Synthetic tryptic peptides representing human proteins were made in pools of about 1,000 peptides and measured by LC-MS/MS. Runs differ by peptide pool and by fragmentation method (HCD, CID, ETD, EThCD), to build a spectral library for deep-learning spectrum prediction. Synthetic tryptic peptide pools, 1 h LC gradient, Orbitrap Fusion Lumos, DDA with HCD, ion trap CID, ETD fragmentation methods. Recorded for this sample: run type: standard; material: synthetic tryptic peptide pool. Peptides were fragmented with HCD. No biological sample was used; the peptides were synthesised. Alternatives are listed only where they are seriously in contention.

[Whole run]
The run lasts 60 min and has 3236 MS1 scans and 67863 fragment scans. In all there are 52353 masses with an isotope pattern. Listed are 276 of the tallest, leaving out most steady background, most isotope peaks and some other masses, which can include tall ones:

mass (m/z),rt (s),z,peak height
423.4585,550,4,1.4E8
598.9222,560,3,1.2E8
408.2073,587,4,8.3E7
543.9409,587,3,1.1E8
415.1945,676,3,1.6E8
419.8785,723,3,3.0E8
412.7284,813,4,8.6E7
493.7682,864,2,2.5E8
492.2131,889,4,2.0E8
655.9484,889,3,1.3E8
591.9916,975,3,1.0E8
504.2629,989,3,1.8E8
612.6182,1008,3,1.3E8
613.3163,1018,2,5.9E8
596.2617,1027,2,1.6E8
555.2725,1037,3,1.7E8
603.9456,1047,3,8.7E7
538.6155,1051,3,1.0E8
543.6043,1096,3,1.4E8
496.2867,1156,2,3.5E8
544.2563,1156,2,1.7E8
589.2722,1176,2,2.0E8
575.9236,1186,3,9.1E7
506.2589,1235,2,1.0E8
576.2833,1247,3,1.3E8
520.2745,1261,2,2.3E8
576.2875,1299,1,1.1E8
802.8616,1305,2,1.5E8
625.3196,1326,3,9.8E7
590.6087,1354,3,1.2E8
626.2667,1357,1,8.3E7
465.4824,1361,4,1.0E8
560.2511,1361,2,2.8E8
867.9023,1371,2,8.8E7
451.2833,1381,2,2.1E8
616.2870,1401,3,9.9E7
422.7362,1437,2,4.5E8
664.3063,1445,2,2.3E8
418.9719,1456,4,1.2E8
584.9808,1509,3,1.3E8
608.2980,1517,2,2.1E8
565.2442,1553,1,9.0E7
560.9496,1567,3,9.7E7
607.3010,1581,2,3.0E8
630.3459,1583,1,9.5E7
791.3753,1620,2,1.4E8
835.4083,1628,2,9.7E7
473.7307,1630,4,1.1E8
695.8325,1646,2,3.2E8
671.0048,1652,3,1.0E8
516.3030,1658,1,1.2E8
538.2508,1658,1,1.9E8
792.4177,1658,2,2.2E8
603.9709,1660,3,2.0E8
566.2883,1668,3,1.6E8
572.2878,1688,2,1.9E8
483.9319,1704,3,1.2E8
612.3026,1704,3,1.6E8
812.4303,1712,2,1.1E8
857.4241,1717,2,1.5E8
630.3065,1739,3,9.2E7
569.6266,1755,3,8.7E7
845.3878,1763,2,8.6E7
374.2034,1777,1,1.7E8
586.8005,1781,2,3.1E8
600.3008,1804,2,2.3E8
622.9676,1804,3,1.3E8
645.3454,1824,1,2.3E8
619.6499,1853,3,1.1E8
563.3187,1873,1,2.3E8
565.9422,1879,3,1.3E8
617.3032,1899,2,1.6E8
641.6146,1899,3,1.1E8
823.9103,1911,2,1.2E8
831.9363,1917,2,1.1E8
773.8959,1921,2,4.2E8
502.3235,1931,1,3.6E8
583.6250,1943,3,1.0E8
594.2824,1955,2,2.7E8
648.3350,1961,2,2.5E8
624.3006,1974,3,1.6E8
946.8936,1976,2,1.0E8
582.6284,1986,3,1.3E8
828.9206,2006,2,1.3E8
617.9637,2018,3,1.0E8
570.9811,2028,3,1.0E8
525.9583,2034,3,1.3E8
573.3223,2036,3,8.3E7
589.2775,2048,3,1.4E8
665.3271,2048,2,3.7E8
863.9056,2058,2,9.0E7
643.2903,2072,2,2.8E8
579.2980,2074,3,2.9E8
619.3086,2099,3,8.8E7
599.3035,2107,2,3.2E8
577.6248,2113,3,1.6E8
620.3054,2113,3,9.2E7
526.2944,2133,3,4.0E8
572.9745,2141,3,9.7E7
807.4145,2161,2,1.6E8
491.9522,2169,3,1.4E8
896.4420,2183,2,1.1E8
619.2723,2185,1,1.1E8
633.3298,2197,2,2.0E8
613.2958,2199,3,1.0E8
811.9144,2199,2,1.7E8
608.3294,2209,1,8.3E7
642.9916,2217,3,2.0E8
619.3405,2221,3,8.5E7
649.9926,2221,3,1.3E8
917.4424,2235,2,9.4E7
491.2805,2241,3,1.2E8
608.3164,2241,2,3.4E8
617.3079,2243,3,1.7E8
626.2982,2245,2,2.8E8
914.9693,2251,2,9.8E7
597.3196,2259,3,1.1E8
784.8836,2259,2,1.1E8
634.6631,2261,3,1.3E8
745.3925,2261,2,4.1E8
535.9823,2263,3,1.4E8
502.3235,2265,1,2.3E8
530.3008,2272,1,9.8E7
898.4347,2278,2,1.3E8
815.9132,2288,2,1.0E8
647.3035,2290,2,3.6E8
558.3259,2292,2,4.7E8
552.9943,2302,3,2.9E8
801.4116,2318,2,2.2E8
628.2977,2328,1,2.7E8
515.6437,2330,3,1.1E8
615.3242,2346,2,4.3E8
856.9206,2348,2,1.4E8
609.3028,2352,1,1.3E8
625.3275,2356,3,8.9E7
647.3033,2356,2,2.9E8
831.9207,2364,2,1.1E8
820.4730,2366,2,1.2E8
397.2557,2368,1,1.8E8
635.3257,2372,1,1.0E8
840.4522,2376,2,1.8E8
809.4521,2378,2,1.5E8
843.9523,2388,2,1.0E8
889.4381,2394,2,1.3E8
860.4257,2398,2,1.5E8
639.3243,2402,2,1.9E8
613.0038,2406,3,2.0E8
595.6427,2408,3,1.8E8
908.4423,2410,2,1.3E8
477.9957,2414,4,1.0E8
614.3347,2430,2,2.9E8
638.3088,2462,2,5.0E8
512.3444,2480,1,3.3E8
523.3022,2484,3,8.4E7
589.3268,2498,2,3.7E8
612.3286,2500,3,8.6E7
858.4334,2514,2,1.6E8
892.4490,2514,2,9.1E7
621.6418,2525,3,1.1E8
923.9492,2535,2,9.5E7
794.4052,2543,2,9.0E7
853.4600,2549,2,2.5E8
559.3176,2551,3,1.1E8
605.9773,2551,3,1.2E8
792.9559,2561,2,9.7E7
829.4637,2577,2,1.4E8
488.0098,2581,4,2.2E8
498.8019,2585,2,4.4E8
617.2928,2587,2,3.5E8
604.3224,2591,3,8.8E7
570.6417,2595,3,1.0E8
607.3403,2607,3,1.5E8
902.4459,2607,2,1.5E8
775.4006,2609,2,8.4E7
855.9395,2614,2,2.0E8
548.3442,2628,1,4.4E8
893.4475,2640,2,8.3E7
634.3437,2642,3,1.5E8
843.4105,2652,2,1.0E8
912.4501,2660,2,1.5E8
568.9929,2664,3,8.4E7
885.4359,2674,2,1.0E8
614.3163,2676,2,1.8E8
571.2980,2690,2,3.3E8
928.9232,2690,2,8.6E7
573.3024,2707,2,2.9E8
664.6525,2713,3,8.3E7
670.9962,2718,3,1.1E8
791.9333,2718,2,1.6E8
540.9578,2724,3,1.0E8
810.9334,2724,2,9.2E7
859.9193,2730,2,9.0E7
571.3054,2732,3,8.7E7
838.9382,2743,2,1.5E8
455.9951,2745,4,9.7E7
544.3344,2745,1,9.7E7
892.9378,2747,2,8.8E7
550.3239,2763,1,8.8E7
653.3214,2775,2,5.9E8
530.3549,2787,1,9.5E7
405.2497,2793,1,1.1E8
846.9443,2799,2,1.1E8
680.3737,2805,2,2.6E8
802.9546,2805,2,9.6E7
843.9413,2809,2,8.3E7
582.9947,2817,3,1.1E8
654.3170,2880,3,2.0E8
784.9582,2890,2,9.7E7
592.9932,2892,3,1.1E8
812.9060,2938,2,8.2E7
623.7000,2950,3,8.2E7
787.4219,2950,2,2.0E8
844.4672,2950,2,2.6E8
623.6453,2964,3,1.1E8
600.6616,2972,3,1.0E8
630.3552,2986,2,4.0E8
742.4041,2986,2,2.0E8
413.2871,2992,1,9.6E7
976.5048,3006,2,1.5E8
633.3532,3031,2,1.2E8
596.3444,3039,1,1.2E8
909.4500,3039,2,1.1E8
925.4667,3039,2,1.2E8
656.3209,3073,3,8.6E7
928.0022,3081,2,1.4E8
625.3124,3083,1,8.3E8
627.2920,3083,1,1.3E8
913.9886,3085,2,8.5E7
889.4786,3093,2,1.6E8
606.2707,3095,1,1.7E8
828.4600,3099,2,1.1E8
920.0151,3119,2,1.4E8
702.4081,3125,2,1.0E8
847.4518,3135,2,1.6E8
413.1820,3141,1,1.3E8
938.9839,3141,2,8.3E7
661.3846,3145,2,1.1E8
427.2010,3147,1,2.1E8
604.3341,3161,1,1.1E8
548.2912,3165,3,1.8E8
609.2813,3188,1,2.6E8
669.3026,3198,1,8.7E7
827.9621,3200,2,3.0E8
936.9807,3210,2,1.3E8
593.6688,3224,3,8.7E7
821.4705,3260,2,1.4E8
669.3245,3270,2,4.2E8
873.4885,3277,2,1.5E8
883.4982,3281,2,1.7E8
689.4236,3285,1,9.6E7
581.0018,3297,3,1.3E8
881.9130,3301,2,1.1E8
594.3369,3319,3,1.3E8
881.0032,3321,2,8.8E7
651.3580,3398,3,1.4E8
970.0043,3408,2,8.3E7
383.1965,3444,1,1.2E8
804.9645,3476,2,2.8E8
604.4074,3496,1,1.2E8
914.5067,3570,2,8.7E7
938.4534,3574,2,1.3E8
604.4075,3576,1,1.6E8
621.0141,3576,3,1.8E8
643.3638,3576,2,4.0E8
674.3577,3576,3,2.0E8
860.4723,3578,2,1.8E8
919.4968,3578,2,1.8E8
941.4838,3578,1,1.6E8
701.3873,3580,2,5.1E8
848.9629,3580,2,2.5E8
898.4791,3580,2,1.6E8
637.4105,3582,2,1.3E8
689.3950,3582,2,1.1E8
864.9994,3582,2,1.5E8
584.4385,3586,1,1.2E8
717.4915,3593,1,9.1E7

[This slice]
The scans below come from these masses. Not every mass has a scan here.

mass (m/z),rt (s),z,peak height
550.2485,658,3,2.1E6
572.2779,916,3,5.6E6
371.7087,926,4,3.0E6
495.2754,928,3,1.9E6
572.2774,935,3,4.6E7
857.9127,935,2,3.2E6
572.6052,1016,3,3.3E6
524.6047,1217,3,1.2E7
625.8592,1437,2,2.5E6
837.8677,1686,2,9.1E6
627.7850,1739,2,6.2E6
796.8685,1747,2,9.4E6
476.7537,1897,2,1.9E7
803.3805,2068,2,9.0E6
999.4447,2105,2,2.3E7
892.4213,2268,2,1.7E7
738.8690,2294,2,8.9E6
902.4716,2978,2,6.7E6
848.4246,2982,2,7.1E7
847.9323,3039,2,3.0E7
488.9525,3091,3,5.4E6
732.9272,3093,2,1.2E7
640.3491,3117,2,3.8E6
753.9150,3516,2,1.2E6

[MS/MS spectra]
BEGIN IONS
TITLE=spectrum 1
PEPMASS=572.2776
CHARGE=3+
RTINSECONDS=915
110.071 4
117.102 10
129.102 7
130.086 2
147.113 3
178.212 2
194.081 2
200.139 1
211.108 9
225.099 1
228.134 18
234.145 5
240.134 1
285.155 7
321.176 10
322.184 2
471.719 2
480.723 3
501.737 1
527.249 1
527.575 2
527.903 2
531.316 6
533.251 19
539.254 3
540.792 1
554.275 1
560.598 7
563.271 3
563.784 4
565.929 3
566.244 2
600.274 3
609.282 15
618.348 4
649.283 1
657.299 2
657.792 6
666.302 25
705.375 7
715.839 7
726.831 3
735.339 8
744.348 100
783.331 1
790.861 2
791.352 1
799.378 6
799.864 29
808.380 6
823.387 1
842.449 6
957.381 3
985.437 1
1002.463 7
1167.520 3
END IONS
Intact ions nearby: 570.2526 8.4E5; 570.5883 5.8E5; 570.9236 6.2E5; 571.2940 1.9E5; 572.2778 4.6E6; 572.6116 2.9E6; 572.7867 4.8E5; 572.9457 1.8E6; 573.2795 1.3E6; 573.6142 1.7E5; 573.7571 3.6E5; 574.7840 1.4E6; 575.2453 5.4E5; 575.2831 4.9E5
Ions assigned:
147.113,y1
234.145,y2
321.176,y3
531.316,y5
618.348,y6
705.375,y7
1002.463,y9
501.737,y9++
609.282,y11++
666.302,y12++
715.839,y13++
744.348,y14++
808.380,y15++
539.254,y15+++
228.134,b2
285.155,b3
129.102,y1-H2O
130.086,y1-NH3
985.437,y9-NH3
600.274,y11-H2O++
657.299,y12-H2O++
657.792,y12-NH3++
735.339,y14-H2O++
799.378,y15-H2O++
799.864,y15-NH3++
211.108,b2-NH3
200.139,a2
225.099,HS internal
110.071,imm(H)
322.184,y3 iso1
Top candidate: VQGVNSQC[Carbamidomethyl]HSSPISSK
Est. probability: 99%

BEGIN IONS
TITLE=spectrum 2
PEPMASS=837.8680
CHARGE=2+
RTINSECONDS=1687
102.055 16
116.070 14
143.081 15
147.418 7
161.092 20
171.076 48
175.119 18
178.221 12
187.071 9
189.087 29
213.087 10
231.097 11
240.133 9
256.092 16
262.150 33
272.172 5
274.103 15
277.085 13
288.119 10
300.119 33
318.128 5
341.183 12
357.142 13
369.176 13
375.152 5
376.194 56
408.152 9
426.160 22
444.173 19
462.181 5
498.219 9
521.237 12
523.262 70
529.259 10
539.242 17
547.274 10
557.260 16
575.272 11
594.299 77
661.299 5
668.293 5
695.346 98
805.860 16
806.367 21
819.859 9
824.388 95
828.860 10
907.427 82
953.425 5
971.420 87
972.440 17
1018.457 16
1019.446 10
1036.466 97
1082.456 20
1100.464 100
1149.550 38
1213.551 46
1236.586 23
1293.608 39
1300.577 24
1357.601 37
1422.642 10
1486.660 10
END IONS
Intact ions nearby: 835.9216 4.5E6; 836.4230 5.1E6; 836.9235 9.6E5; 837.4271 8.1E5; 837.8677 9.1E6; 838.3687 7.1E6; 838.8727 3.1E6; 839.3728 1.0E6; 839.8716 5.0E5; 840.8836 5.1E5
Ions assigned:
175.119,y1
262.150,y2
376.194,y3
523.262,y4
594.299,y5
695.346,y6
824.388,y7
971.420,y8
1100.464,y9
1213.551,y10
1300.577,y11
1357.601,y12
189.087,b2
318.128,b3
375.152,b4
462.181,b5
575.272,b6
907.427,y8-CH4SO
1036.466,y9-CH4SO
1082.456,y9-H2O
1149.550,y10-CH4SO
1236.586,y11-CH4SO
1293.608,y12-CH4SO
1422.642,y13-CH4SO
171.076,b2-H2O
300.119,b3-H2O
357.142,b4-H2O
444.173,b5-H2O
557.260,b6-H2O
161.092,a2
547.274,a6
805.860,parent-CH4SO++
828.860,parent-H2O++
187.071,EG internal
213.087,TE-H2O internal
231.097,TE internal
256.092,EGS-H2O internal
274.103,EGS internal
277.085,EM[Oxidation] internal
288.119,TEG internal
102.055,imm(E)
806.367,parent-CH4SO++ iso1
Top candidate: STEGSLEM[Oxidation]ETAFNSR
Est. probability: 99%

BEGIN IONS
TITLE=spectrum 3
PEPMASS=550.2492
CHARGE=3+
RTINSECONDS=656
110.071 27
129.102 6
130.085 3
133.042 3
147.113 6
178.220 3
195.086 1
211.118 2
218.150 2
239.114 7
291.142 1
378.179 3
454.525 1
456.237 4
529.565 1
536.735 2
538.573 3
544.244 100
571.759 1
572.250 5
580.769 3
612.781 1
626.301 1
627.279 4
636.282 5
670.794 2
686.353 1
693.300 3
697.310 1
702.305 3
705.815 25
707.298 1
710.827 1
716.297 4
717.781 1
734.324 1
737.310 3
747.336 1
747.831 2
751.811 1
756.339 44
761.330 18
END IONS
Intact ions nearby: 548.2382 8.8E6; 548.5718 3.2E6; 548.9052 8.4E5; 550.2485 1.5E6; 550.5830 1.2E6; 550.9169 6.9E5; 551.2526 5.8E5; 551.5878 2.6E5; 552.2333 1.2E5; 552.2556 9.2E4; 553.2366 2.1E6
Ions assigned:
147.113,y1
218.150,y2
378.179,y3
737.310,y6
612.781,y10++
705.815,y12++
756.339,y13++
239.114,b2
291.142,b5++
536.735,b9++
572.250,b10++
636.282,b11++
716.297,b12++
751.811,b13++
129.102,y1-H2O
130.085,y1-NH3
747.336,y13-H2O++
747.831,y13-NH3++
627.279,b11-H2O++
707.298,b12-H2O++
211.118,a2
544.244,parent-H2O+++
110.071,imm(H)
133.042,imm(C(cam))
Top candidate: HTGERPYAC[Carbamidomethyl]AQC[Carbamidomethyl]AK
Est. probability: 99%

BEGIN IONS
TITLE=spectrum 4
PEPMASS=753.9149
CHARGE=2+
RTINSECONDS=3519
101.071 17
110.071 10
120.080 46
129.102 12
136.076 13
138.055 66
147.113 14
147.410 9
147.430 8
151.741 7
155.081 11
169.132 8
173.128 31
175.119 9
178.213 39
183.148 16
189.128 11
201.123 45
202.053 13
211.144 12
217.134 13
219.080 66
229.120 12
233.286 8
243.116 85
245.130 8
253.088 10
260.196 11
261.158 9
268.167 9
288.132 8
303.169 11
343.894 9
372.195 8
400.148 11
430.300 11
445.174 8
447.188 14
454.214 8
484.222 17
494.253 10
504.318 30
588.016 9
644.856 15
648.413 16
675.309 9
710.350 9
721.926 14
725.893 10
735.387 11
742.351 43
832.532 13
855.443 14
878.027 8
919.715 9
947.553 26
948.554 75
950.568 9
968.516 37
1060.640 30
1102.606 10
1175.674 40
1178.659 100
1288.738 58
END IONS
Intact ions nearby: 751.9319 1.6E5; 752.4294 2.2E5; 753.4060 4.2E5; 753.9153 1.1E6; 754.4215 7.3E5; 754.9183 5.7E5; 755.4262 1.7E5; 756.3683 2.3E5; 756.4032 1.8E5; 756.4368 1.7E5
Ions assigned:
147.113,y1
430.300,y4
648.413,y6
832.532,y8
947.553,y9
1060.640,y10
1175.674,y11
1288.738,y12
219.080,b2
447.188,b4
675.309,b6
129.102,y1-H2O
155.081,b2-CH4SO
268.167,b3-CH4SO
721.926,parent-CH4SO++
120.080,imm(F)
Top candidate: AM[Oxidation]LDLDLAAFLAVK
Est. probability: 99%

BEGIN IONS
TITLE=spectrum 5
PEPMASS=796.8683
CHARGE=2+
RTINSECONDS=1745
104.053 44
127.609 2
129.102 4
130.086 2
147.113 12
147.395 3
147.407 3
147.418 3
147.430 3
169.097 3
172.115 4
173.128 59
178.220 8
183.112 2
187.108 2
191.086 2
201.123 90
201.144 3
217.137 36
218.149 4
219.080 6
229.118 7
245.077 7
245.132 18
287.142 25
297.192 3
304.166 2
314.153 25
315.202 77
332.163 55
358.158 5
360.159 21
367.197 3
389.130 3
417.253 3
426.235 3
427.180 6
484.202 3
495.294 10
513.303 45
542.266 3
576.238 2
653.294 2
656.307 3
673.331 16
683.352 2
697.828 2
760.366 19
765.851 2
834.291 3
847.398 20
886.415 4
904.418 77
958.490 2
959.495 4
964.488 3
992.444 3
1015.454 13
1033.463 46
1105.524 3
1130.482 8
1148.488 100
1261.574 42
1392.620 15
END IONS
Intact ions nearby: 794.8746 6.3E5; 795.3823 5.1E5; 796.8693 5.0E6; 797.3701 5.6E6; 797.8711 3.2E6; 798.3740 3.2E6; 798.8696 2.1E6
Ions assigned:
147.113,y1
218.149,y2
315.202,y3
513.303,y5
673.331,y6
760.366,y7
847.398,y8
904.418,y9
1033.463,y10
1148.488,y11
1261.574,y12
1392.620,y13
201.123,b2
332.163,b3
129.102,y1-H2O
130.086,y1-NH3
297.192,y3-H2O
495.294,y5-H2O
656.307,y6-NH3
886.415,y9-H2O
1015.454,y10-H2O
1130.482,y11-H2O
183.112,b2-H2O
314.153,b3-H2O
542.266,b5-H2O
173.128,a2
304.166,a3
169.097,PA internal
217.137,LM-CO internal
229.118,LD internal
245.077,DE internal
245.132,LM internal
358.158,LDE internal
360.159,MLD internal
367.197,PTPA internal
389.130,DEGS internal
104.053,imm(M)
Top candidate: SLMLDEGSSC[Carbamidomethyl]PTPAK
Est. probability: 99%

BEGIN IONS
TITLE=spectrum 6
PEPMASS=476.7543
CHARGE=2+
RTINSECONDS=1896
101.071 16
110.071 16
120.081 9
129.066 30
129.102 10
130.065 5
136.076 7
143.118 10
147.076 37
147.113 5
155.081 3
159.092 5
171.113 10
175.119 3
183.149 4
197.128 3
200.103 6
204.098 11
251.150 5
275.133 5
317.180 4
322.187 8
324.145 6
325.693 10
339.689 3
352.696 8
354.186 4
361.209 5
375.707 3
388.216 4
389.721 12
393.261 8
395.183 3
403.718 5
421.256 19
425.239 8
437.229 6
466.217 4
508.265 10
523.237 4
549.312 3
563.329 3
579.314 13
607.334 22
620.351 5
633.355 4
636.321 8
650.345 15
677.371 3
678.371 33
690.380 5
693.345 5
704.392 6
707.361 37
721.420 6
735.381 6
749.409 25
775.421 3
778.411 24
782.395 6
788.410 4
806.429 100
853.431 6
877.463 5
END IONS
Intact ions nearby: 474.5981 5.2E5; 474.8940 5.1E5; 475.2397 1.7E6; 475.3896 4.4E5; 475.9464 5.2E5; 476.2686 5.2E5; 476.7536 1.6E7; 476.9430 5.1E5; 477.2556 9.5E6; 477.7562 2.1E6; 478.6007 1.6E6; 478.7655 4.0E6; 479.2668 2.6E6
Ions assigned:
147.076,y2
204.098,y3
275.133,y4
782.395,y8
853.431,y9
171.113,b2
421.256,b4
607.334,b5
678.371,b6
339.689,b6++
749.409,b7
806.429,b8
403.718,b8++
877.463,b9
129.066,y2-H2O
143.118,a2
393.261,a4
721.420,a7
200.103,AAG internal
251.150,LH internal
322.187,ALH internal
324.145,HW internal
395.183,HWA internal
437.229,LHW internal
466.217,HWAA internal
508.265,ALHW internal
110.071,imm(H)
159.092,imm(W)
Top candidate: VALHWAAGAG
Est. probability: 99%

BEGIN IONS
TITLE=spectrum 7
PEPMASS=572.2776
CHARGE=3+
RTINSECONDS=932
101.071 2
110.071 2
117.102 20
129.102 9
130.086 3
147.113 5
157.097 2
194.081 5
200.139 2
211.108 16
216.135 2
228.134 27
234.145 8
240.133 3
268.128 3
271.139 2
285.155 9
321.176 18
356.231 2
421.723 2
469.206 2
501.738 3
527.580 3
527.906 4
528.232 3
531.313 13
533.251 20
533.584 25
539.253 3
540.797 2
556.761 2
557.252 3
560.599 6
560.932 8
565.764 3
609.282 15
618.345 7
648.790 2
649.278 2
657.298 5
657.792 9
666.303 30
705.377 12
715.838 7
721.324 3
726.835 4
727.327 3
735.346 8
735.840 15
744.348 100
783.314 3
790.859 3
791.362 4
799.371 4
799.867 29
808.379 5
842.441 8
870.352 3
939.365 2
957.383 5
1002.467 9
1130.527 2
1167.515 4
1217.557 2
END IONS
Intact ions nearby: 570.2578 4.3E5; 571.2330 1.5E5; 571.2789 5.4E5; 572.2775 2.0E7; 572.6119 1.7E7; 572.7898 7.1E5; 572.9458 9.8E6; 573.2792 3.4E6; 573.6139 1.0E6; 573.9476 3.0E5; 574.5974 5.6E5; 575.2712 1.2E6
The same precursor as scan 1 and at about the same time. Recurring here: scan 1's y9, y9++, y11++, y12++, y13++, y14++, y15++ and y15+++.
Ions assigned:
147.113,y1
234.145,y2
321.176,y3
531.313,y5
618.345,y6
705.377,y7
842.441,y8
421.723,y8++
1002.467,y9
501.738,y9++
1130.527,y10
565.764,y10++
1217.557,y11
609.282,y11++
666.303,y12++
715.838,y13++
744.348,y14++
808.379,y15++
539.253,y15+++
228.134,b2
285.155,b3
129.102,y1-H2O
130.086,y1-NH3
216.135,y2-H2O
556.761,y10-H2O++
557.252,y10-NH3++
657.298,y12-H2O++
657.792,y12-NH3++
735.346,y14-H2O++
735.840,y14-NH3++
799.371,y15-H2O++
799.867,y15-NH3++
211.108,b2-NH3
268.128,b3-NH3
200.139,a2
157.097,GV internal
271.139,GVN internal
101.071,imm(Q)
110.071,imm(H)
Top candidate: VQGVNSQC[Carbamidomethyl]HSSPISSK
Est. probability: 99%

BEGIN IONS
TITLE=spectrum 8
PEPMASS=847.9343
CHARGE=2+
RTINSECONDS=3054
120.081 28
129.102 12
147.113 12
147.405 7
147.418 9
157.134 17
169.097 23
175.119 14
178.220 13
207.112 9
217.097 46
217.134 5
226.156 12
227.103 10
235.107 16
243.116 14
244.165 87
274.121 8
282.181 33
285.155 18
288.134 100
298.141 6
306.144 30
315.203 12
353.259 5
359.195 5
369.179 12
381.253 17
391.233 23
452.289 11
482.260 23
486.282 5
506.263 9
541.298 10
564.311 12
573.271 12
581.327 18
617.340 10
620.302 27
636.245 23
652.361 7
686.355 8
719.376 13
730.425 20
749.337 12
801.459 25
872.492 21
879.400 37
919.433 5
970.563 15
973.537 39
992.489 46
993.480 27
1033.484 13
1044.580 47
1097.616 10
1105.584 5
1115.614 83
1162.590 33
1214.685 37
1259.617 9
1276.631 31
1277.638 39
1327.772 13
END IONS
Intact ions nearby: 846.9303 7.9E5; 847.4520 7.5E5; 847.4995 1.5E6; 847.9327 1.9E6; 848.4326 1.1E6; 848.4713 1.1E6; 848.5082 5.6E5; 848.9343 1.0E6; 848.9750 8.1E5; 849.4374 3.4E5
Ions assigned:
147.113,y1
244.165,y2
359.195,y3
506.263,y4
620.302,y5
719.376,y6
879.400,y7
992.489,y8
1105.584,y9
1162.590,y10
1276.631,y11
235.107,b2
306.144,b3
129.102,y1-H2O
226.156,y2-H2O
1259.617,y11-NH3
217.097,b2-H2O
288.134,b3-H2O
573.271,b6-NH3
686.355,b7-NH3
207.112,a2
274.121,LC[Carbamidomethyl] internal
285.155,ING internal
120.081,imm(F)
993.480,y8 iso1
1277.638,y11 iso1
Top candidate: FSAINGLLC[Carbamidomethyl]VNFDPK
Est. probability: 99%
Likely co-fragmented peptide: AEPALVAATAALNTLNR [z=2] - y1 175.119, b3 298.141, b4 369.179, b5 482.260, b6 581.327, y5 617.340, b7 652.361, y6 730.425, y7 801.459, y8 872.492, y9 973.537, y10 1044.580, y11 1115.614, y12 1214.685, y13 1327.772

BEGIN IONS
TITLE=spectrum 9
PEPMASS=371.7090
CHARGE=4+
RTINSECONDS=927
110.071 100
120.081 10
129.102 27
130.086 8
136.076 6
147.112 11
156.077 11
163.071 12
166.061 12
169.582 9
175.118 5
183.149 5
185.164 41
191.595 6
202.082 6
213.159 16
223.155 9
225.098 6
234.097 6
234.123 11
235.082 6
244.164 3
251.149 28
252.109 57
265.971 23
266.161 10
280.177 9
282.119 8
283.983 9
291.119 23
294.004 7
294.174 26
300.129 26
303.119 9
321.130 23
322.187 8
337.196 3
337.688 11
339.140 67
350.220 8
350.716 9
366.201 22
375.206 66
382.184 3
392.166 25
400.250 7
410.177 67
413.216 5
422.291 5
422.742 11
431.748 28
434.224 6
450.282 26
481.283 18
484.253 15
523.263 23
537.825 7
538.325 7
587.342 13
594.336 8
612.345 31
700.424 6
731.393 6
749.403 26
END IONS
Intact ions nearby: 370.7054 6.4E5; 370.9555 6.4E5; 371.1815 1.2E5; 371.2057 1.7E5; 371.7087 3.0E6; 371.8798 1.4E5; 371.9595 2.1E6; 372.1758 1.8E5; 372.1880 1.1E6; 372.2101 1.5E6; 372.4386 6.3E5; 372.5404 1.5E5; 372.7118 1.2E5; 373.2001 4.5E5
Ions assigned:
163.071,y2
300.129,y3
413.216,y4
484.253,y5
612.345,y6
749.403,y7
375.206,y7++
431.748,y8++
481.283,y9++
537.825,y10++
252.109,b2
339.140,b3
410.177,b4
523.263,b5
282.119,y3-H2O
594.336,y6-H2O
731.393,y7-H2O
366.201,y7-H2O++
422.742,y8-H2O++
234.097,b2-H2O
235.082,b2-NH3
321.130,b3-H2O
392.166,b4-H2O
382.184,a4
185.164,LV-CO internal
202.082,NS internal
213.159,LV internal
223.155,IH-CO internal
225.098,HS internal
251.149,IH internal
266.161,HK internal
322.187,AIH internal
337.196,HKA internal
350.220,VIH internal
450.282,IHKA internal
110.071,imm(H)
538.325,y10++ iso1
Top candidate: HNSALVIHKAIHSG
Est. probability: 99%

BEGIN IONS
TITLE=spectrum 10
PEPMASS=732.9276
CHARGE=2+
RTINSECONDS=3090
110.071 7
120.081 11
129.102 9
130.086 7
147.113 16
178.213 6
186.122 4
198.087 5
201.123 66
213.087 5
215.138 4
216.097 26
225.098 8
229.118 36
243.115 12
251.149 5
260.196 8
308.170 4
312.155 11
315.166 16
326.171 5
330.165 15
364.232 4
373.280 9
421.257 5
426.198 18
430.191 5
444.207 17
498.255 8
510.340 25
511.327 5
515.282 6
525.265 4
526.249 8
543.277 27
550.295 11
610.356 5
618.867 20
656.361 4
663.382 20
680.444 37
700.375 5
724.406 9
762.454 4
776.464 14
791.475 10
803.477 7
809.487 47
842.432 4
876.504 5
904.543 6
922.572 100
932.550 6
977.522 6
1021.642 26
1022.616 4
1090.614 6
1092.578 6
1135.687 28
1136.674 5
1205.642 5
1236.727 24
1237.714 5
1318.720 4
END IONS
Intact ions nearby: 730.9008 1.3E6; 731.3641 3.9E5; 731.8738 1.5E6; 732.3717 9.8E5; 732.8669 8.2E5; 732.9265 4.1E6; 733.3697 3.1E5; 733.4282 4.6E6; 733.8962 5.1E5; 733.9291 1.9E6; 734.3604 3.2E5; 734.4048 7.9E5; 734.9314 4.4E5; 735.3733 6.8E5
Ions assigned:
147.113,y1
260.196,y2
373.280,y3
510.340,y4
680.444,y6
809.487,y7
922.572,y8
1021.642,y9
511.327,y9++
1135.687,y10
1236.727,y11
618.867,y11++
229.118,b2
330.165,b3
444.207,b4
543.277,b5
656.361,b6
842.432,b8
1092.578,b10
1205.642,b11
1318.720,b12
129.102,y1-H2O
130.086,y1-NH3
791.475,y7-H2O
610.356,y11-NH3++
312.155,b3-H2O
426.198,b4-H2O
525.265,b5-H2O
526.249,b5-NH3
201.123,a2
515.282,a5
724.406,parent-NH3++
198.087,TN-H2O internal
215.138,IT internal
216.097,TN internal
251.149,IH internal
308.170,GIH internal
315.166,TNV internal
364.232,IHL internal
421.257,GIHL internal
110.071,imm(H)
1136.674,y10 iso1
1237.714,y11 iso1
Top candidate: DITNVLEGIHLIK
Est. probability: 99%

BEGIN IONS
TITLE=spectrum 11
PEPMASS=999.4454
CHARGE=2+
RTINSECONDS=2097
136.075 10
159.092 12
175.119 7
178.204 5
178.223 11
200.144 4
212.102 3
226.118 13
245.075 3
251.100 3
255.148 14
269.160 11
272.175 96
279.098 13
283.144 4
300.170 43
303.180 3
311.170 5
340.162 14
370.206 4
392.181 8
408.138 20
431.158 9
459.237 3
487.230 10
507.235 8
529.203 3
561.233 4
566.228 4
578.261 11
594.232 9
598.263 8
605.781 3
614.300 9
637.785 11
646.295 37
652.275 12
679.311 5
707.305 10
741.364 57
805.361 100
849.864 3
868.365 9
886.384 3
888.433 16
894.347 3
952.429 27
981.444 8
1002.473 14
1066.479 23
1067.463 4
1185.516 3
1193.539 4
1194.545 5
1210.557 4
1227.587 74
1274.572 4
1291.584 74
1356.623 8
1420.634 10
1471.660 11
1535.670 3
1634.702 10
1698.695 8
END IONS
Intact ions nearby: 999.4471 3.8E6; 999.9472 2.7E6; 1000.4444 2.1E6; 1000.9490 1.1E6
Ions assigned:
175.119,y1
303.180,y2
507.235,y4
805.361,y7
952.429,y8
1066.479,y9
1194.545,y10
1291.584,y11
646.295,y11++
1420.634,y12
1535.670,y13
1698.695,y14
849.864,y14++
300.170,b2
578.261,b4
707.305,b5
1193.539,b9
741.364,y7-CH4SO
888.433,y8-CH4SO
1002.473,y9-CH4SO
1227.587,y11-CH4SO
1274.572,y11-NH3
614.300,y11-CH4SO++
637.785,y11-NH3++
1356.623,y12-CH4SO
1471.660,y13-CH4SO
1634.702,y14-CH4SO
272.175,a2
679.311,a5
212.102,PN internal
226.118,PQ internal
245.075,DE internal
251.100,YD-CO internal
279.098,YD internal
340.162,PQN internal
392.181,IYD internal
408.138,YDE internal
487.230,PQNF internal
136.075,imm(Y)
159.092,imm(W)
Top candidate: WIYDEPQNFPNSGM[Oxidation]QR
Est. probability: 99%

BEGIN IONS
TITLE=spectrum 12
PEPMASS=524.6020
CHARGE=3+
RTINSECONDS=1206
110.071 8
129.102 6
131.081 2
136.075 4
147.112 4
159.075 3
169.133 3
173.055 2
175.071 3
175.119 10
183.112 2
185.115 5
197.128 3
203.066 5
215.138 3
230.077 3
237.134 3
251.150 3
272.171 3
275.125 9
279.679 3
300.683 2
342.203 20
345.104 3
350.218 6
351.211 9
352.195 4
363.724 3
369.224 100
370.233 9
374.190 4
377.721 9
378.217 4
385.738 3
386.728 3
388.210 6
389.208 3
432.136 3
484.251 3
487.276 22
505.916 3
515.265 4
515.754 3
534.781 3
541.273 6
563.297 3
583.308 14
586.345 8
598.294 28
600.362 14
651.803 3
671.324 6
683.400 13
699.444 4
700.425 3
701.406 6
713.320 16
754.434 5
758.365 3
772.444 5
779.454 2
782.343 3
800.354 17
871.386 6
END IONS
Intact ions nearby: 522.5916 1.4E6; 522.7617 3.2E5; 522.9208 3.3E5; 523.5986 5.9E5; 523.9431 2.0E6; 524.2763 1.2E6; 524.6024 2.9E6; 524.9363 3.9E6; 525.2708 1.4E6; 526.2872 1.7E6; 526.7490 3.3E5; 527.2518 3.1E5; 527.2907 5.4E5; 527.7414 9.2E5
Ions assigned:
175.119,y1
272.171,y2
369.224,y3
185.115,y3++
484.251,y4
541.273,y5
598.294,y6
713.320,y7
800.354,y8
871.386,y9
275.125,b2
388.210,b3
487.276,b4
600.362,b5
300.683,b5++
701.406,b6
351.211,b6++
772.444,b7
386.728,b7++
352.195,y3-NH3
782.343,y8-H2O
683.400,b6-H2O
342.203,b6-H2O++
754.434,b7-H2O
377.721,b7-H2O++
131.081,AS-CO internal
159.075,AS internal
173.055,DG internal
175.071,SD-CO internal
197.128,LT-H2O internal
203.066,SD internal
215.138,LT internal
230.077,DGG internal
251.150,HL internal
345.104,DGGD internal
350.218,HLV internal
110.071,imm(H)
370.233,y3 iso1
378.217,b7-H2O++ iso1
Top candidate: HHLVLTASDGGDPPR
Est. probability: 99%

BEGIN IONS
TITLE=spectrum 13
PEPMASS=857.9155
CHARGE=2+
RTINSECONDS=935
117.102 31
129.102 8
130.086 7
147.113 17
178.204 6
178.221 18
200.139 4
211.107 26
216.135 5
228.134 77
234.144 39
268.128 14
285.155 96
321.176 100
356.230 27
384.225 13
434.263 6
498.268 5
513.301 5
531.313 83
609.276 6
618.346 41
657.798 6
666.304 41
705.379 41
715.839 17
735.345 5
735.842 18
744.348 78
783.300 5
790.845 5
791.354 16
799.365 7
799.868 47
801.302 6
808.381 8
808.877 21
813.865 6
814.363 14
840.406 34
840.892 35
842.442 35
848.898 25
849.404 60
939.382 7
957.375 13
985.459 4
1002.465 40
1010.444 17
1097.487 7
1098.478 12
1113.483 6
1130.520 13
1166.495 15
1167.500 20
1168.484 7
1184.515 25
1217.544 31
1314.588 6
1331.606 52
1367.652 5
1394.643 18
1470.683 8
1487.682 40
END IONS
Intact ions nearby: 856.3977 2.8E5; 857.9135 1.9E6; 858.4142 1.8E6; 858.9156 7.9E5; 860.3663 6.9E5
Same neutral mass as scan 1, at another charge and at about the same time. The peaks in common include scan 1's y6, y7, y9, y11++, y12++, y13++, y14++ and y15++.
Ions assigned:
147.113,y1
234.144,y2
321.176,y3
434.263,y4
531.313,y5
618.346,y6
705.379,y7
842.442,y8
1002.465,y9
1130.520,y10
1217.544,y11
609.276,y11++
1331.606,y12
666.304,y12++
715.839,y13++
1487.682,y14
744.348,y14++
808.381,y15++
228.134,b2
285.155,b3
384.225,b4
498.268,b5
1010.444,b9
1097.487,b10
1184.515,b11
1394.643,b13
129.102,y1-H2O
130.086,y1-NH3
216.135,y2-H2O
513.301,y5-H2O
1113.483,y10-NH3
1314.588,y12-NH3
657.798,y12-NH3++
1470.683,y14-NH3
735.345,y14-H2O++
735.842,y14-NH3++
799.365,y15-H2O++
799.868,y15-NH3++
211.107,b2-NH3
268.128,b3-NH3
1166.495,b11-H2O
1167.500,b11-NH3
200.139,a2
356.230,a4
848.898,parent-H2O++
849.404,parent-NH3++
1168.484,b11-NH3 iso1
Top candidate: VQGVNSQC[Carbamidomethyl]HSSPISSK
Est. probability: 99%

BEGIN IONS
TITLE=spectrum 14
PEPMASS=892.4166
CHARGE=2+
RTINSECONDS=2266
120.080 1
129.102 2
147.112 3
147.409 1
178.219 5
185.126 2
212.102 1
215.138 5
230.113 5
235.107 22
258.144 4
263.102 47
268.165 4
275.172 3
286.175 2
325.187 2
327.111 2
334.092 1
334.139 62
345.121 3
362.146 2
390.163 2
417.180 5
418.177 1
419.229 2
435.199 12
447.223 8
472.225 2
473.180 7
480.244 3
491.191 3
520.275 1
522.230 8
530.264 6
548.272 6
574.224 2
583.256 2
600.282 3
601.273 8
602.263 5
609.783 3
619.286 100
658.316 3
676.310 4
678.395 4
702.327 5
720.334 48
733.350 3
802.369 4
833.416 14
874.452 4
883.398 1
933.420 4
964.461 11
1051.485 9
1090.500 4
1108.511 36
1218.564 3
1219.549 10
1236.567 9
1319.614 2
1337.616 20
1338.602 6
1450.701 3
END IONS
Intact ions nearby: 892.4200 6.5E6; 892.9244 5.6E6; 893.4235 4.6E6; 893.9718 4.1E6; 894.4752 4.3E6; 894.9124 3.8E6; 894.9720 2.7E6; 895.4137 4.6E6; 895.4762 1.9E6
Ions assigned:
147.112,y1
275.172,y2
435.199,y3
522.230,y4
619.286,y5
720.334,y6
833.416,y7
964.461,y8
1051.485,y9
1108.511,y10
1236.567,y11
1337.616,y12
1450.701,y13
263.102,b2
334.139,b3
447.223,b4
548.272,b5
733.350,b7
129.102,y1-H2O
258.144,y2-NH3
418.177,y3-NH3
601.273,y5-H2O
602.263,y5-NH3
702.327,y6-H2O
1090.500,y10-H2O
1218.564,y11-H2O
1219.549,y11-NH3
609.783,y11-H2O++
1319.614,y12-H2O
530.264,b5-H2O
658.316,b6-H2O
802.369,b8-H2O
933.420,b9-H2O
235.107,a2
419.229,a4
520.275,a5
185.126,AL internal
212.102,TQ-H2O internal
215.138,LT internal
230.113,TQ internal
268.165,ALT-H2O internal
286.175,ALT internal
327.111,PSC[Carbamidomethyl]-H2O internal
345.121,PSC[Carbamidomethyl] internal
473.180,PSC[Carbamidomethyl]Q internal
120.080,imm(F)
1338.602,y12 iso1
Top candidate: DFALTQGSMITPSC[Carbamidomethyl]QK
Est. probability: 90%

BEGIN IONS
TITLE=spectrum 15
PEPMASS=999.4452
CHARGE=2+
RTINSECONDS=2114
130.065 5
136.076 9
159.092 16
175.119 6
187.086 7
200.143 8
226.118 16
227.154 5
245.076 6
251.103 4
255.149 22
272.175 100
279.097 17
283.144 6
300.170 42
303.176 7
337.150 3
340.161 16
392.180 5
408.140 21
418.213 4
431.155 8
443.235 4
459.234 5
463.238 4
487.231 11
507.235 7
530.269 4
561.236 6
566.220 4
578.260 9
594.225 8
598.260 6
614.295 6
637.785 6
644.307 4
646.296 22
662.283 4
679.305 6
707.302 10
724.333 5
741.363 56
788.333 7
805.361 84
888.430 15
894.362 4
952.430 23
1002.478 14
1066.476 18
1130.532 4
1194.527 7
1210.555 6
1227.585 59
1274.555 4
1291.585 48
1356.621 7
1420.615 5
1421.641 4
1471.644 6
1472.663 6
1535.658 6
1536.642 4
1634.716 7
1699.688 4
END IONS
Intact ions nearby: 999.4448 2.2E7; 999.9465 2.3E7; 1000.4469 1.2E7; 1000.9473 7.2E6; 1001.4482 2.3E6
Same precursor as scan 11 and at about the same time. The peaks in common include scan 11's y7, y8, y9, y10, y11, y11++, y12 and y13.
Ions assigned:
175.119,y1
303.176,y2
507.235,y4
805.361,y7
952.430,y8
1066.476,y9
1194.527,y10
1291.585,y11
646.296,y11++
1420.615,y12
1535.658,y13
300.170,b2
463.238,b3
578.260,b4
707.302,b5
443.235,y4-CH4SO
530.269,y5-CH4SO
644.307,y6-CH4SO
741.363,y7-CH4SO
788.333,y7-NH3
888.430,y8-CH4SO
1002.478,y9-CH4SO
1130.532,y10-CH4SO
1227.585,y11-CH4SO
1274.555,y11-NH3
614.295,y11-CH4SO++
637.785,y11-NH3++
1356.621,y12-CH4SO
1471.644,y13-CH4SO
1634.716,y14-CH4SO
272.175,a2
679.305,a5
226.118,PQ internal
245.076,DE internal
251.103,YD-CO internal
279.097,YD internal
340.161,PQN internal
392.180,IYD internal
408.140,YDE internal
487.231,PQNF internal
136.076,imm(Y)
159.092,imm(W)
1421.641,y12 iso1
1472.663,y13-CH4SO iso1
1536.642,y13 iso1
Top candidate: WIYDEPQNFPNSGM[Oxidation]QR
Est. probability: 99%

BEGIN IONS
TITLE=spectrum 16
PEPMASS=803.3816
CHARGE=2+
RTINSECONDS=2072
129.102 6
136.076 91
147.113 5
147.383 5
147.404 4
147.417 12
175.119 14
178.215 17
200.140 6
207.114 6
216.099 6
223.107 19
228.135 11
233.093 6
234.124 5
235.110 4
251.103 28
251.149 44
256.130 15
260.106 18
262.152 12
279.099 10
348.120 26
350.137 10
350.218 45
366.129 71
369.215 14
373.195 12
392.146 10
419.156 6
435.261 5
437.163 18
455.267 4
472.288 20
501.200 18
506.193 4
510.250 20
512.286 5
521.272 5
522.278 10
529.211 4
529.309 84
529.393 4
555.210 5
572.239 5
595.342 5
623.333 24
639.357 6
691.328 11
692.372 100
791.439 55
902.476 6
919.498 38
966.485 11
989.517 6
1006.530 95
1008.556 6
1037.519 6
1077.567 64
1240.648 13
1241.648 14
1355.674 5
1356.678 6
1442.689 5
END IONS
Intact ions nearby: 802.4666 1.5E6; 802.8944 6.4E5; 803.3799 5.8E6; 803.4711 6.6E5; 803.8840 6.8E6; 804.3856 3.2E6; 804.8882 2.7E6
Ions assigned:
175.119,y1
262.152,y2
472.288,y4
529.309,y5
692.372,y6
791.439,y7
919.498,y8
1006.530,y9
1077.567,y10
1240.648,y11
1355.674,y12
1442.689,y13
251.103,b2
366.129,b3
455.267,y4-NH3
512.286,y5-NH3
902.476,y8-NH3
989.517,y9-NH3
233.093,b2-H2O
348.120,b3-H2O
223.107,a2
200.140,QV-CO internal
207.114,YA-CO internal
216.099,SQ internal
228.135,QV internal
235.110,YA internal
279.099,DY internal
350.137,DYA internal
437.163,SDYA internal
136.076,imm(Y)
1241.648,y11 iso1
1356.678,y12 iso1
Top candidate: YSDYASQVYGPLSR
Est. probability: 99%

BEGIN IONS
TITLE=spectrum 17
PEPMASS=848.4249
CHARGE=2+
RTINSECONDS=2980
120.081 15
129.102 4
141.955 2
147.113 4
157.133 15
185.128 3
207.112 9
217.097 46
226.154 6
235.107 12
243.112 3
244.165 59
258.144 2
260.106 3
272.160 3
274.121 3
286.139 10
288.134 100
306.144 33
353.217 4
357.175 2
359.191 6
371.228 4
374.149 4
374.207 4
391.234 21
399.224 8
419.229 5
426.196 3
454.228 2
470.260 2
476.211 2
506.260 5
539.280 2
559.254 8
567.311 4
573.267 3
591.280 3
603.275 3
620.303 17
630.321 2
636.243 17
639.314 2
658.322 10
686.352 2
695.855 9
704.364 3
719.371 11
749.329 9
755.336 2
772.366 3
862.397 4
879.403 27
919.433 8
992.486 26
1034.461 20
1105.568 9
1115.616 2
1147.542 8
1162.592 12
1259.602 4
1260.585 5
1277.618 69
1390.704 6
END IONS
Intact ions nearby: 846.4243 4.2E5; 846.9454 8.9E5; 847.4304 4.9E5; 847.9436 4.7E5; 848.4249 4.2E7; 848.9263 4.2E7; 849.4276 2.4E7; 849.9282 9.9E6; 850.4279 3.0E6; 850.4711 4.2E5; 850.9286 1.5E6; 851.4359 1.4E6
Compared with scan 8, the neutral mass is about 0.98 Da heavier. Recurring here: that scan's y3, y4, y5, y6, y7, y8, y9 and y10. Shifted by that mass: that scan's y11 to 1277.618.
Ions assigned:
147.113,y1
244.165,y2
359.191,y3
506.260,y4
620.303,y5
719.371,y6
879.403,y7
992.486,y8
1105.568,y9
1162.592,y10
1277.618,y11
639.314,y11++
1390.704,y12
695.855,y12++
235.107,b2
306.144,b3
419.229,b4
591.280,b6
704.364,b7
129.102,y1-H2O
226.154,y2-H2O
603.275,y5-NH3
1259.602,y11-H2O
1260.585,y11-NH3
217.097,b2-H2O
288.134,b3-H2O
573.267,b6-H2O
686.352,b7-H2O
207.112,a2
391.234,a4
157.133,AI-CO internal
185.128,AI internal
260.106,C[Carbamidomethyl]V internal
272.160,SAI internal
274.121,LC[Carbamidomethyl] internal
286.139,IN[Deamidated]G internal
357.175,AIN[Deamidated]G internal
374.149,C[Carbamidomethyl]VN internal
399.224,IN[Deamidated]GL internal
476.211,VNFD internal
120.081,imm(F)
Top candidate: FSAIN[Deamidated]GLLC[Carbamidomethyl]VNFDPK
Est. probability: 99%

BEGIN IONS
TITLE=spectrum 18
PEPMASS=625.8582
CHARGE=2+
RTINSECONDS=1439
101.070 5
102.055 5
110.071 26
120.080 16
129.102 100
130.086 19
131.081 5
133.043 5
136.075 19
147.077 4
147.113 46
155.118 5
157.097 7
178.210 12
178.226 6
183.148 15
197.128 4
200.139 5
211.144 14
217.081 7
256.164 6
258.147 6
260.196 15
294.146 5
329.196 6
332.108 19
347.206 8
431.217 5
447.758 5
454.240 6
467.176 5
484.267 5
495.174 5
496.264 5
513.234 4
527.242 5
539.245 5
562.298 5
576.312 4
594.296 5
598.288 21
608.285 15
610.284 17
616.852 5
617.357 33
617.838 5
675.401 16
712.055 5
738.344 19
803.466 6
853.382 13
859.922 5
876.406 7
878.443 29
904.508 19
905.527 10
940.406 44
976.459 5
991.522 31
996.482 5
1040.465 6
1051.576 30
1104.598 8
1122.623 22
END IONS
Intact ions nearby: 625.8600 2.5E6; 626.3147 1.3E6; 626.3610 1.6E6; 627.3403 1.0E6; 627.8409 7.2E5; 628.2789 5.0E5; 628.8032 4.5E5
Ions assigned:
147.113,y1
260.196,y2
675.401,y6
803.466,y7
904.508,y8
1051.576,y9
1122.623,y10
200.139,b2
347.206,b3
576.312,b5
878.443,b8
991.522,b9
496.264,b9++
1104.598,b10
129.102,y1-H2O
130.086,y1-NH3
329.196,b3-H2O
616.852,parent-H2O++
101.070,imm(Q)
120.080,imm(F)
905.527,y8 iso1
Top candidate: KAFTQSTNLIK
Est. probability: 99%

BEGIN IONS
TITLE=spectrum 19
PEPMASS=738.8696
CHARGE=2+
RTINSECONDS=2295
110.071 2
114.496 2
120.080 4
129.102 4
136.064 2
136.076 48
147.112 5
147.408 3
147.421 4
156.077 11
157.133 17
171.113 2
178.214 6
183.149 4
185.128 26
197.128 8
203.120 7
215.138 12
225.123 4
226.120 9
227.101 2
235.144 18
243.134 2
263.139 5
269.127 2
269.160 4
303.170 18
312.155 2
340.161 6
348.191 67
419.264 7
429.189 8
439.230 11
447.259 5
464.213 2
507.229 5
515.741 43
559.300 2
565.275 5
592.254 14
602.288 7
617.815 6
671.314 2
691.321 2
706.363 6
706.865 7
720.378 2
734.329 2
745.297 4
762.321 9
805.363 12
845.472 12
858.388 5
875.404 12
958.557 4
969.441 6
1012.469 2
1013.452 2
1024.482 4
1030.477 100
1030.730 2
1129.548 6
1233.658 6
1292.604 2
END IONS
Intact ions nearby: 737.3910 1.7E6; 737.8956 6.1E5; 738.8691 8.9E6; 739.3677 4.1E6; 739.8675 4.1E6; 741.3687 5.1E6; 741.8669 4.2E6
Ions assigned:
156.077,y1
269.160,y2
429.189,y3
592.254,y4
691.321,y5
805.363,y6
1030.477,y8
515.741,y8++
1129.548,y9
565.275,y9++
1292.604,y10
185.128,b2
348.191,b3
447.259,b4
1013.452,y8-NH3
507.229,y8-NH3++
157.133,a2
419.264,a4
197.128,VP internal
226.120,PQ internal
235.144,YV-CO internal
263.139,YV internal
340.161,PQN internal
439.230,VPQN internal
602.288,PQNVY internal
762.321,PQNVYC[Carbamidomethyl] internal
110.071,imm(H)
136.076,imm(Y)
Top candidate: AIYVPQNVYC[Carbamidomethyl]IH
Est. probability: 99%

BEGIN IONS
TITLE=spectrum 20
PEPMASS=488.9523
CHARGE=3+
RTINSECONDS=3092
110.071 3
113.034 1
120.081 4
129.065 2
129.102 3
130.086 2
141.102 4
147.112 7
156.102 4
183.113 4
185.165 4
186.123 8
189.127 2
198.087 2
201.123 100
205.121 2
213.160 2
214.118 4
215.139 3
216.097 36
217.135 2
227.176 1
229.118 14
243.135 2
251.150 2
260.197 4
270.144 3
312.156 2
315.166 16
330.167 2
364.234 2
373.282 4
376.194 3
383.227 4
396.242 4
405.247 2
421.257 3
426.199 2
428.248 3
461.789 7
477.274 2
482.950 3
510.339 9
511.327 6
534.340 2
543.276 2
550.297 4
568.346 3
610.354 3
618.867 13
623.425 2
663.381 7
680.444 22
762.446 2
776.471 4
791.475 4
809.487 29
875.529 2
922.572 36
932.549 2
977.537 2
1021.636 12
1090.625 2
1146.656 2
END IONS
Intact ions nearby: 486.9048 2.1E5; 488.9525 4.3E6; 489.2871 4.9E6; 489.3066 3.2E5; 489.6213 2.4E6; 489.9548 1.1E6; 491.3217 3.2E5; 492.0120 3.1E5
The same neutral mass as scan 10, at another charge and at about the same time. Shared peaks include that scan's y3, y4, y6, y7, y8, y9, y9++ and y11++.
Ions assigned:
147.112,y1
260.197,y2
373.282,y3
510.339,y4
623.425,y5
680.444,y6
809.487,y7
405.247,y7++
922.572,y8
461.789,y8++
1021.636,y9
511.327,y9++
568.346,y10++
618.867,y11++
229.118,b2
330.167,b3
543.276,b5
129.102,y1-H2O
130.086,y1-NH3
791.475,y7-H2O
396.242,y7-H2O++
610.354,y11-NH3++
312.156,b3-H2O
426.199,b4-H2O
201.123,a2
482.950,parent-H2O+++
185.165,VL-CO internal
186.123,NV-CO internal
198.087,TN-H2O internal
213.160,VL internal
214.118,NV internal
215.139,IT internal
216.097,TN internal
227.176,LI internal
243.135,LE internal
251.150,IH internal
315.166,TNV internal
364.234,IHL internal
421.257,GIHL internal
428.248,ITNV internal
110.071,imm(H)
Top candidate: DITNVLEGIHLIK
Est. probability: 99%

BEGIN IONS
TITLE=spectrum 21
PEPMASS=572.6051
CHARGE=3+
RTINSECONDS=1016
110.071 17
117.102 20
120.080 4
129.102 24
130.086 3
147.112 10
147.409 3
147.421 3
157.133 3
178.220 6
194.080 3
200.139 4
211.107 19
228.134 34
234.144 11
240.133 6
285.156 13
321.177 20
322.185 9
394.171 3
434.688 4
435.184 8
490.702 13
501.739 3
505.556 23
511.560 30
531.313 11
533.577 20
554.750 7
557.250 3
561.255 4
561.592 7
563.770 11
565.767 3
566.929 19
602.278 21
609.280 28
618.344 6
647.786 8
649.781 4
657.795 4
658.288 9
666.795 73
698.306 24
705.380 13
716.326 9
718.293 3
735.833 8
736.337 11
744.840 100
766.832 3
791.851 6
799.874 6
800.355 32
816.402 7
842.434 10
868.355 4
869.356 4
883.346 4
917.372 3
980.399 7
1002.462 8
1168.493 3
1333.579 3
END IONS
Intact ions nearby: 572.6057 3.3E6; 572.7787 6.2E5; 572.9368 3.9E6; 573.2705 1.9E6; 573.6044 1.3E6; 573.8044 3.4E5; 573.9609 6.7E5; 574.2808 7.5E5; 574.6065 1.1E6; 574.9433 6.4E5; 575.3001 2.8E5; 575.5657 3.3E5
Compared with scan 13, the neutral mass is about 0.98 Da heavier. The peaks in common include that scan's y2, y3, y5, y6, y7, y8, y9 and y11++. Shifted by that mass, divided by the ion's charge: that scan's y12++ to 666.795, y13++ to 716.326, y14++ to 744.840.
Ions assigned:
147.112,y1
234.144,y2
321.177,y3
531.313,y5
618.344,y6
705.380,y7
842.434,y8
1002.462,y9
501.739,y9++
565.767,y10++
609.280,y11++
666.795,y12++
716.326,y13++
744.840,y14++
228.134,b2
285.156,b3
129.102,y1-H2O
130.086,y1-NH3
557.250,y10-NH3++
657.795,y12-H2O++
658.288,y12-NH3++
735.833,y14-H2O++
736.337,y14-NH3++
799.874,y15-H2O++
800.355,y15-NH3++
211.107,b2-NH3
200.139,a2
566.929,parent-NH3+++
110.071,imm(H)
322.185,y3 iso1
Top candidate: VQGVN[Deamidated]SQC[Carbamidomethyl]HSSPISSK
Est. probability: 98%

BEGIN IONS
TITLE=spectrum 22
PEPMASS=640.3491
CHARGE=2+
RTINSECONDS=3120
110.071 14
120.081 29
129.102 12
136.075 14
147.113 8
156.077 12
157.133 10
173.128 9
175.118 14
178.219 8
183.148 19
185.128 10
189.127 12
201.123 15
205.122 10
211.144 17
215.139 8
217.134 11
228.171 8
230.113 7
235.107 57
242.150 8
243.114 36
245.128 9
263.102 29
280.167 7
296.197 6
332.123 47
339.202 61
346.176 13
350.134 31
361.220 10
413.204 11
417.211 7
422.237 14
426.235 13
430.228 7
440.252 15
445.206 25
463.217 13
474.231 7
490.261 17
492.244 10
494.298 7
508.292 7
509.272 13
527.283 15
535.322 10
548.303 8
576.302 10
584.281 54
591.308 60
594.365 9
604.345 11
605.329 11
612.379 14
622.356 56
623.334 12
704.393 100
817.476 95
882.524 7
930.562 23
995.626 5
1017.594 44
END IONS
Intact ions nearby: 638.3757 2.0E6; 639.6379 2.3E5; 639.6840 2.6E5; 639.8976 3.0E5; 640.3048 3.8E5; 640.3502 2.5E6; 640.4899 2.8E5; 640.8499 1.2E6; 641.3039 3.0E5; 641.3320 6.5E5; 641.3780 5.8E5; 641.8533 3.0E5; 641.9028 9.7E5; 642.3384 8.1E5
Ions assigned:
175.118,y1
361.220,y3
490.261,y4
591.308,y5
704.393,y6
817.476,y7
930.562,y8
1017.594,y9
263.102,b2
350.134,b3
463.217,b4
576.302,b5
332.123,b3-H2O
445.206,b4-H2O
235.107,a2
548.303,a5
173.128,SL-CO internal
201.123,SL internal
215.139,LT internal
120.081,imm(F)
Top candidate: DFSLLLTEVSR
Est. probability: 99%

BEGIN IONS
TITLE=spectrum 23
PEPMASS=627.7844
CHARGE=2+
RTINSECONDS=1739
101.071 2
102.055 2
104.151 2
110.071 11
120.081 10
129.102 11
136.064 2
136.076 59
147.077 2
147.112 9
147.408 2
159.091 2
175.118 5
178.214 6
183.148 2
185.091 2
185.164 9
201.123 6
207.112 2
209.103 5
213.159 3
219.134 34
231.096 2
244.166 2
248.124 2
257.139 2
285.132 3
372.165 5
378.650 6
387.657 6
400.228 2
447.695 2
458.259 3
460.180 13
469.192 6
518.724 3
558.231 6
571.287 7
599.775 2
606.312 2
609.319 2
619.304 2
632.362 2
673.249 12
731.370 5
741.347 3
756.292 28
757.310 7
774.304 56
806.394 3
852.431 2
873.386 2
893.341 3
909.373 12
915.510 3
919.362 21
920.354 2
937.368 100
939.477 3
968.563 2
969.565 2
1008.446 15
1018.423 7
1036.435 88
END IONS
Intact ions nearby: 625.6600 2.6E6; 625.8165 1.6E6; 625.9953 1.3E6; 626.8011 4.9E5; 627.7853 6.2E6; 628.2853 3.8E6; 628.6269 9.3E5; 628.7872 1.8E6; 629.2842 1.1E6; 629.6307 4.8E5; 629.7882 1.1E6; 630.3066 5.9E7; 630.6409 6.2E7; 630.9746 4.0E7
Ions assigned:
219.134,y2
209.103,b2
372.165,b3
558.231,b5
673.249,b6
774.304,b7
387.657,b7++
937.368,b8
469.192,b8++
1036.435,b9
518.724,b9++
201.123,y2-H2O
756.292,b7-H2O
378.650,b7-H2O++
919.362,b8-H2O
460.180,b8-H2O++
1018.423,b9-H2O
909.373,a8
1008.446,a9
185.164,VI-CO internal
213.159,VI internal
102.055,imm(E)
110.071,imm(H)
136.076,imm(Y)
920.354,b8-H2O iso1
Top candidate: HAYGEDTYVIS
Est. probability: 99%

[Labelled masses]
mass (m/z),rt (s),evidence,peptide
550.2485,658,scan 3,HTGERPYAC[Carbamidomethyl]AQC[Carbamidomethyl]AK
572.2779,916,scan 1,VQGVNSQC[Carbamidomethyl]HSSPISSK
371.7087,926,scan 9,HNSALVIHKAIHSG
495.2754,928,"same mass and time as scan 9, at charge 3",HNSALVIHKAIHSG
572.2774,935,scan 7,VQGVNSQC[Carbamidomethyl]HSSPISSK
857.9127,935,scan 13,VQGVNSQC[Carbamidomethyl]HSSPISSK
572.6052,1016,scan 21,VQGVN[Deamidated]SQC[Carbamidomethyl]HSSPISSK
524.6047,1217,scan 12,HHLVLTASDGGDPPR
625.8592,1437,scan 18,KAFTQSTNLIK
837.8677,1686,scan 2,STEGSLEM[Oxidation]ETAFNSR
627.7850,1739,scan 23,HAYGEDTYVIS
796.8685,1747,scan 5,SLMLDEGSSC[Carbamidomethyl]PTPAK
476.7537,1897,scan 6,VALHWAAGAG
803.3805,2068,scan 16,YSDYASQVYGPLSR
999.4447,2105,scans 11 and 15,WIYDEPQNFPNSGM[Oxidation]QR
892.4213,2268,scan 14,DFALTQGSMITPSC[Carbamidomethyl]QK
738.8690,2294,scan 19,AIYVPQNVYC[Carbamidomethyl]IH
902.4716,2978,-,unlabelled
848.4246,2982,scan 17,FSAIN[Deamidated]GLLC[Carbamidomethyl]VNFDPK
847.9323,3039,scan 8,FSAINGLLC[Carbamidomethyl]VNFDPK
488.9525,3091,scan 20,DITNVLEGIHLIK
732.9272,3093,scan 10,DITNVLEGIHLIK
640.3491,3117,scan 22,DFSLLLTEVSR
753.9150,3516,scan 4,AM[Oxidation]LDLDLAAFLAVK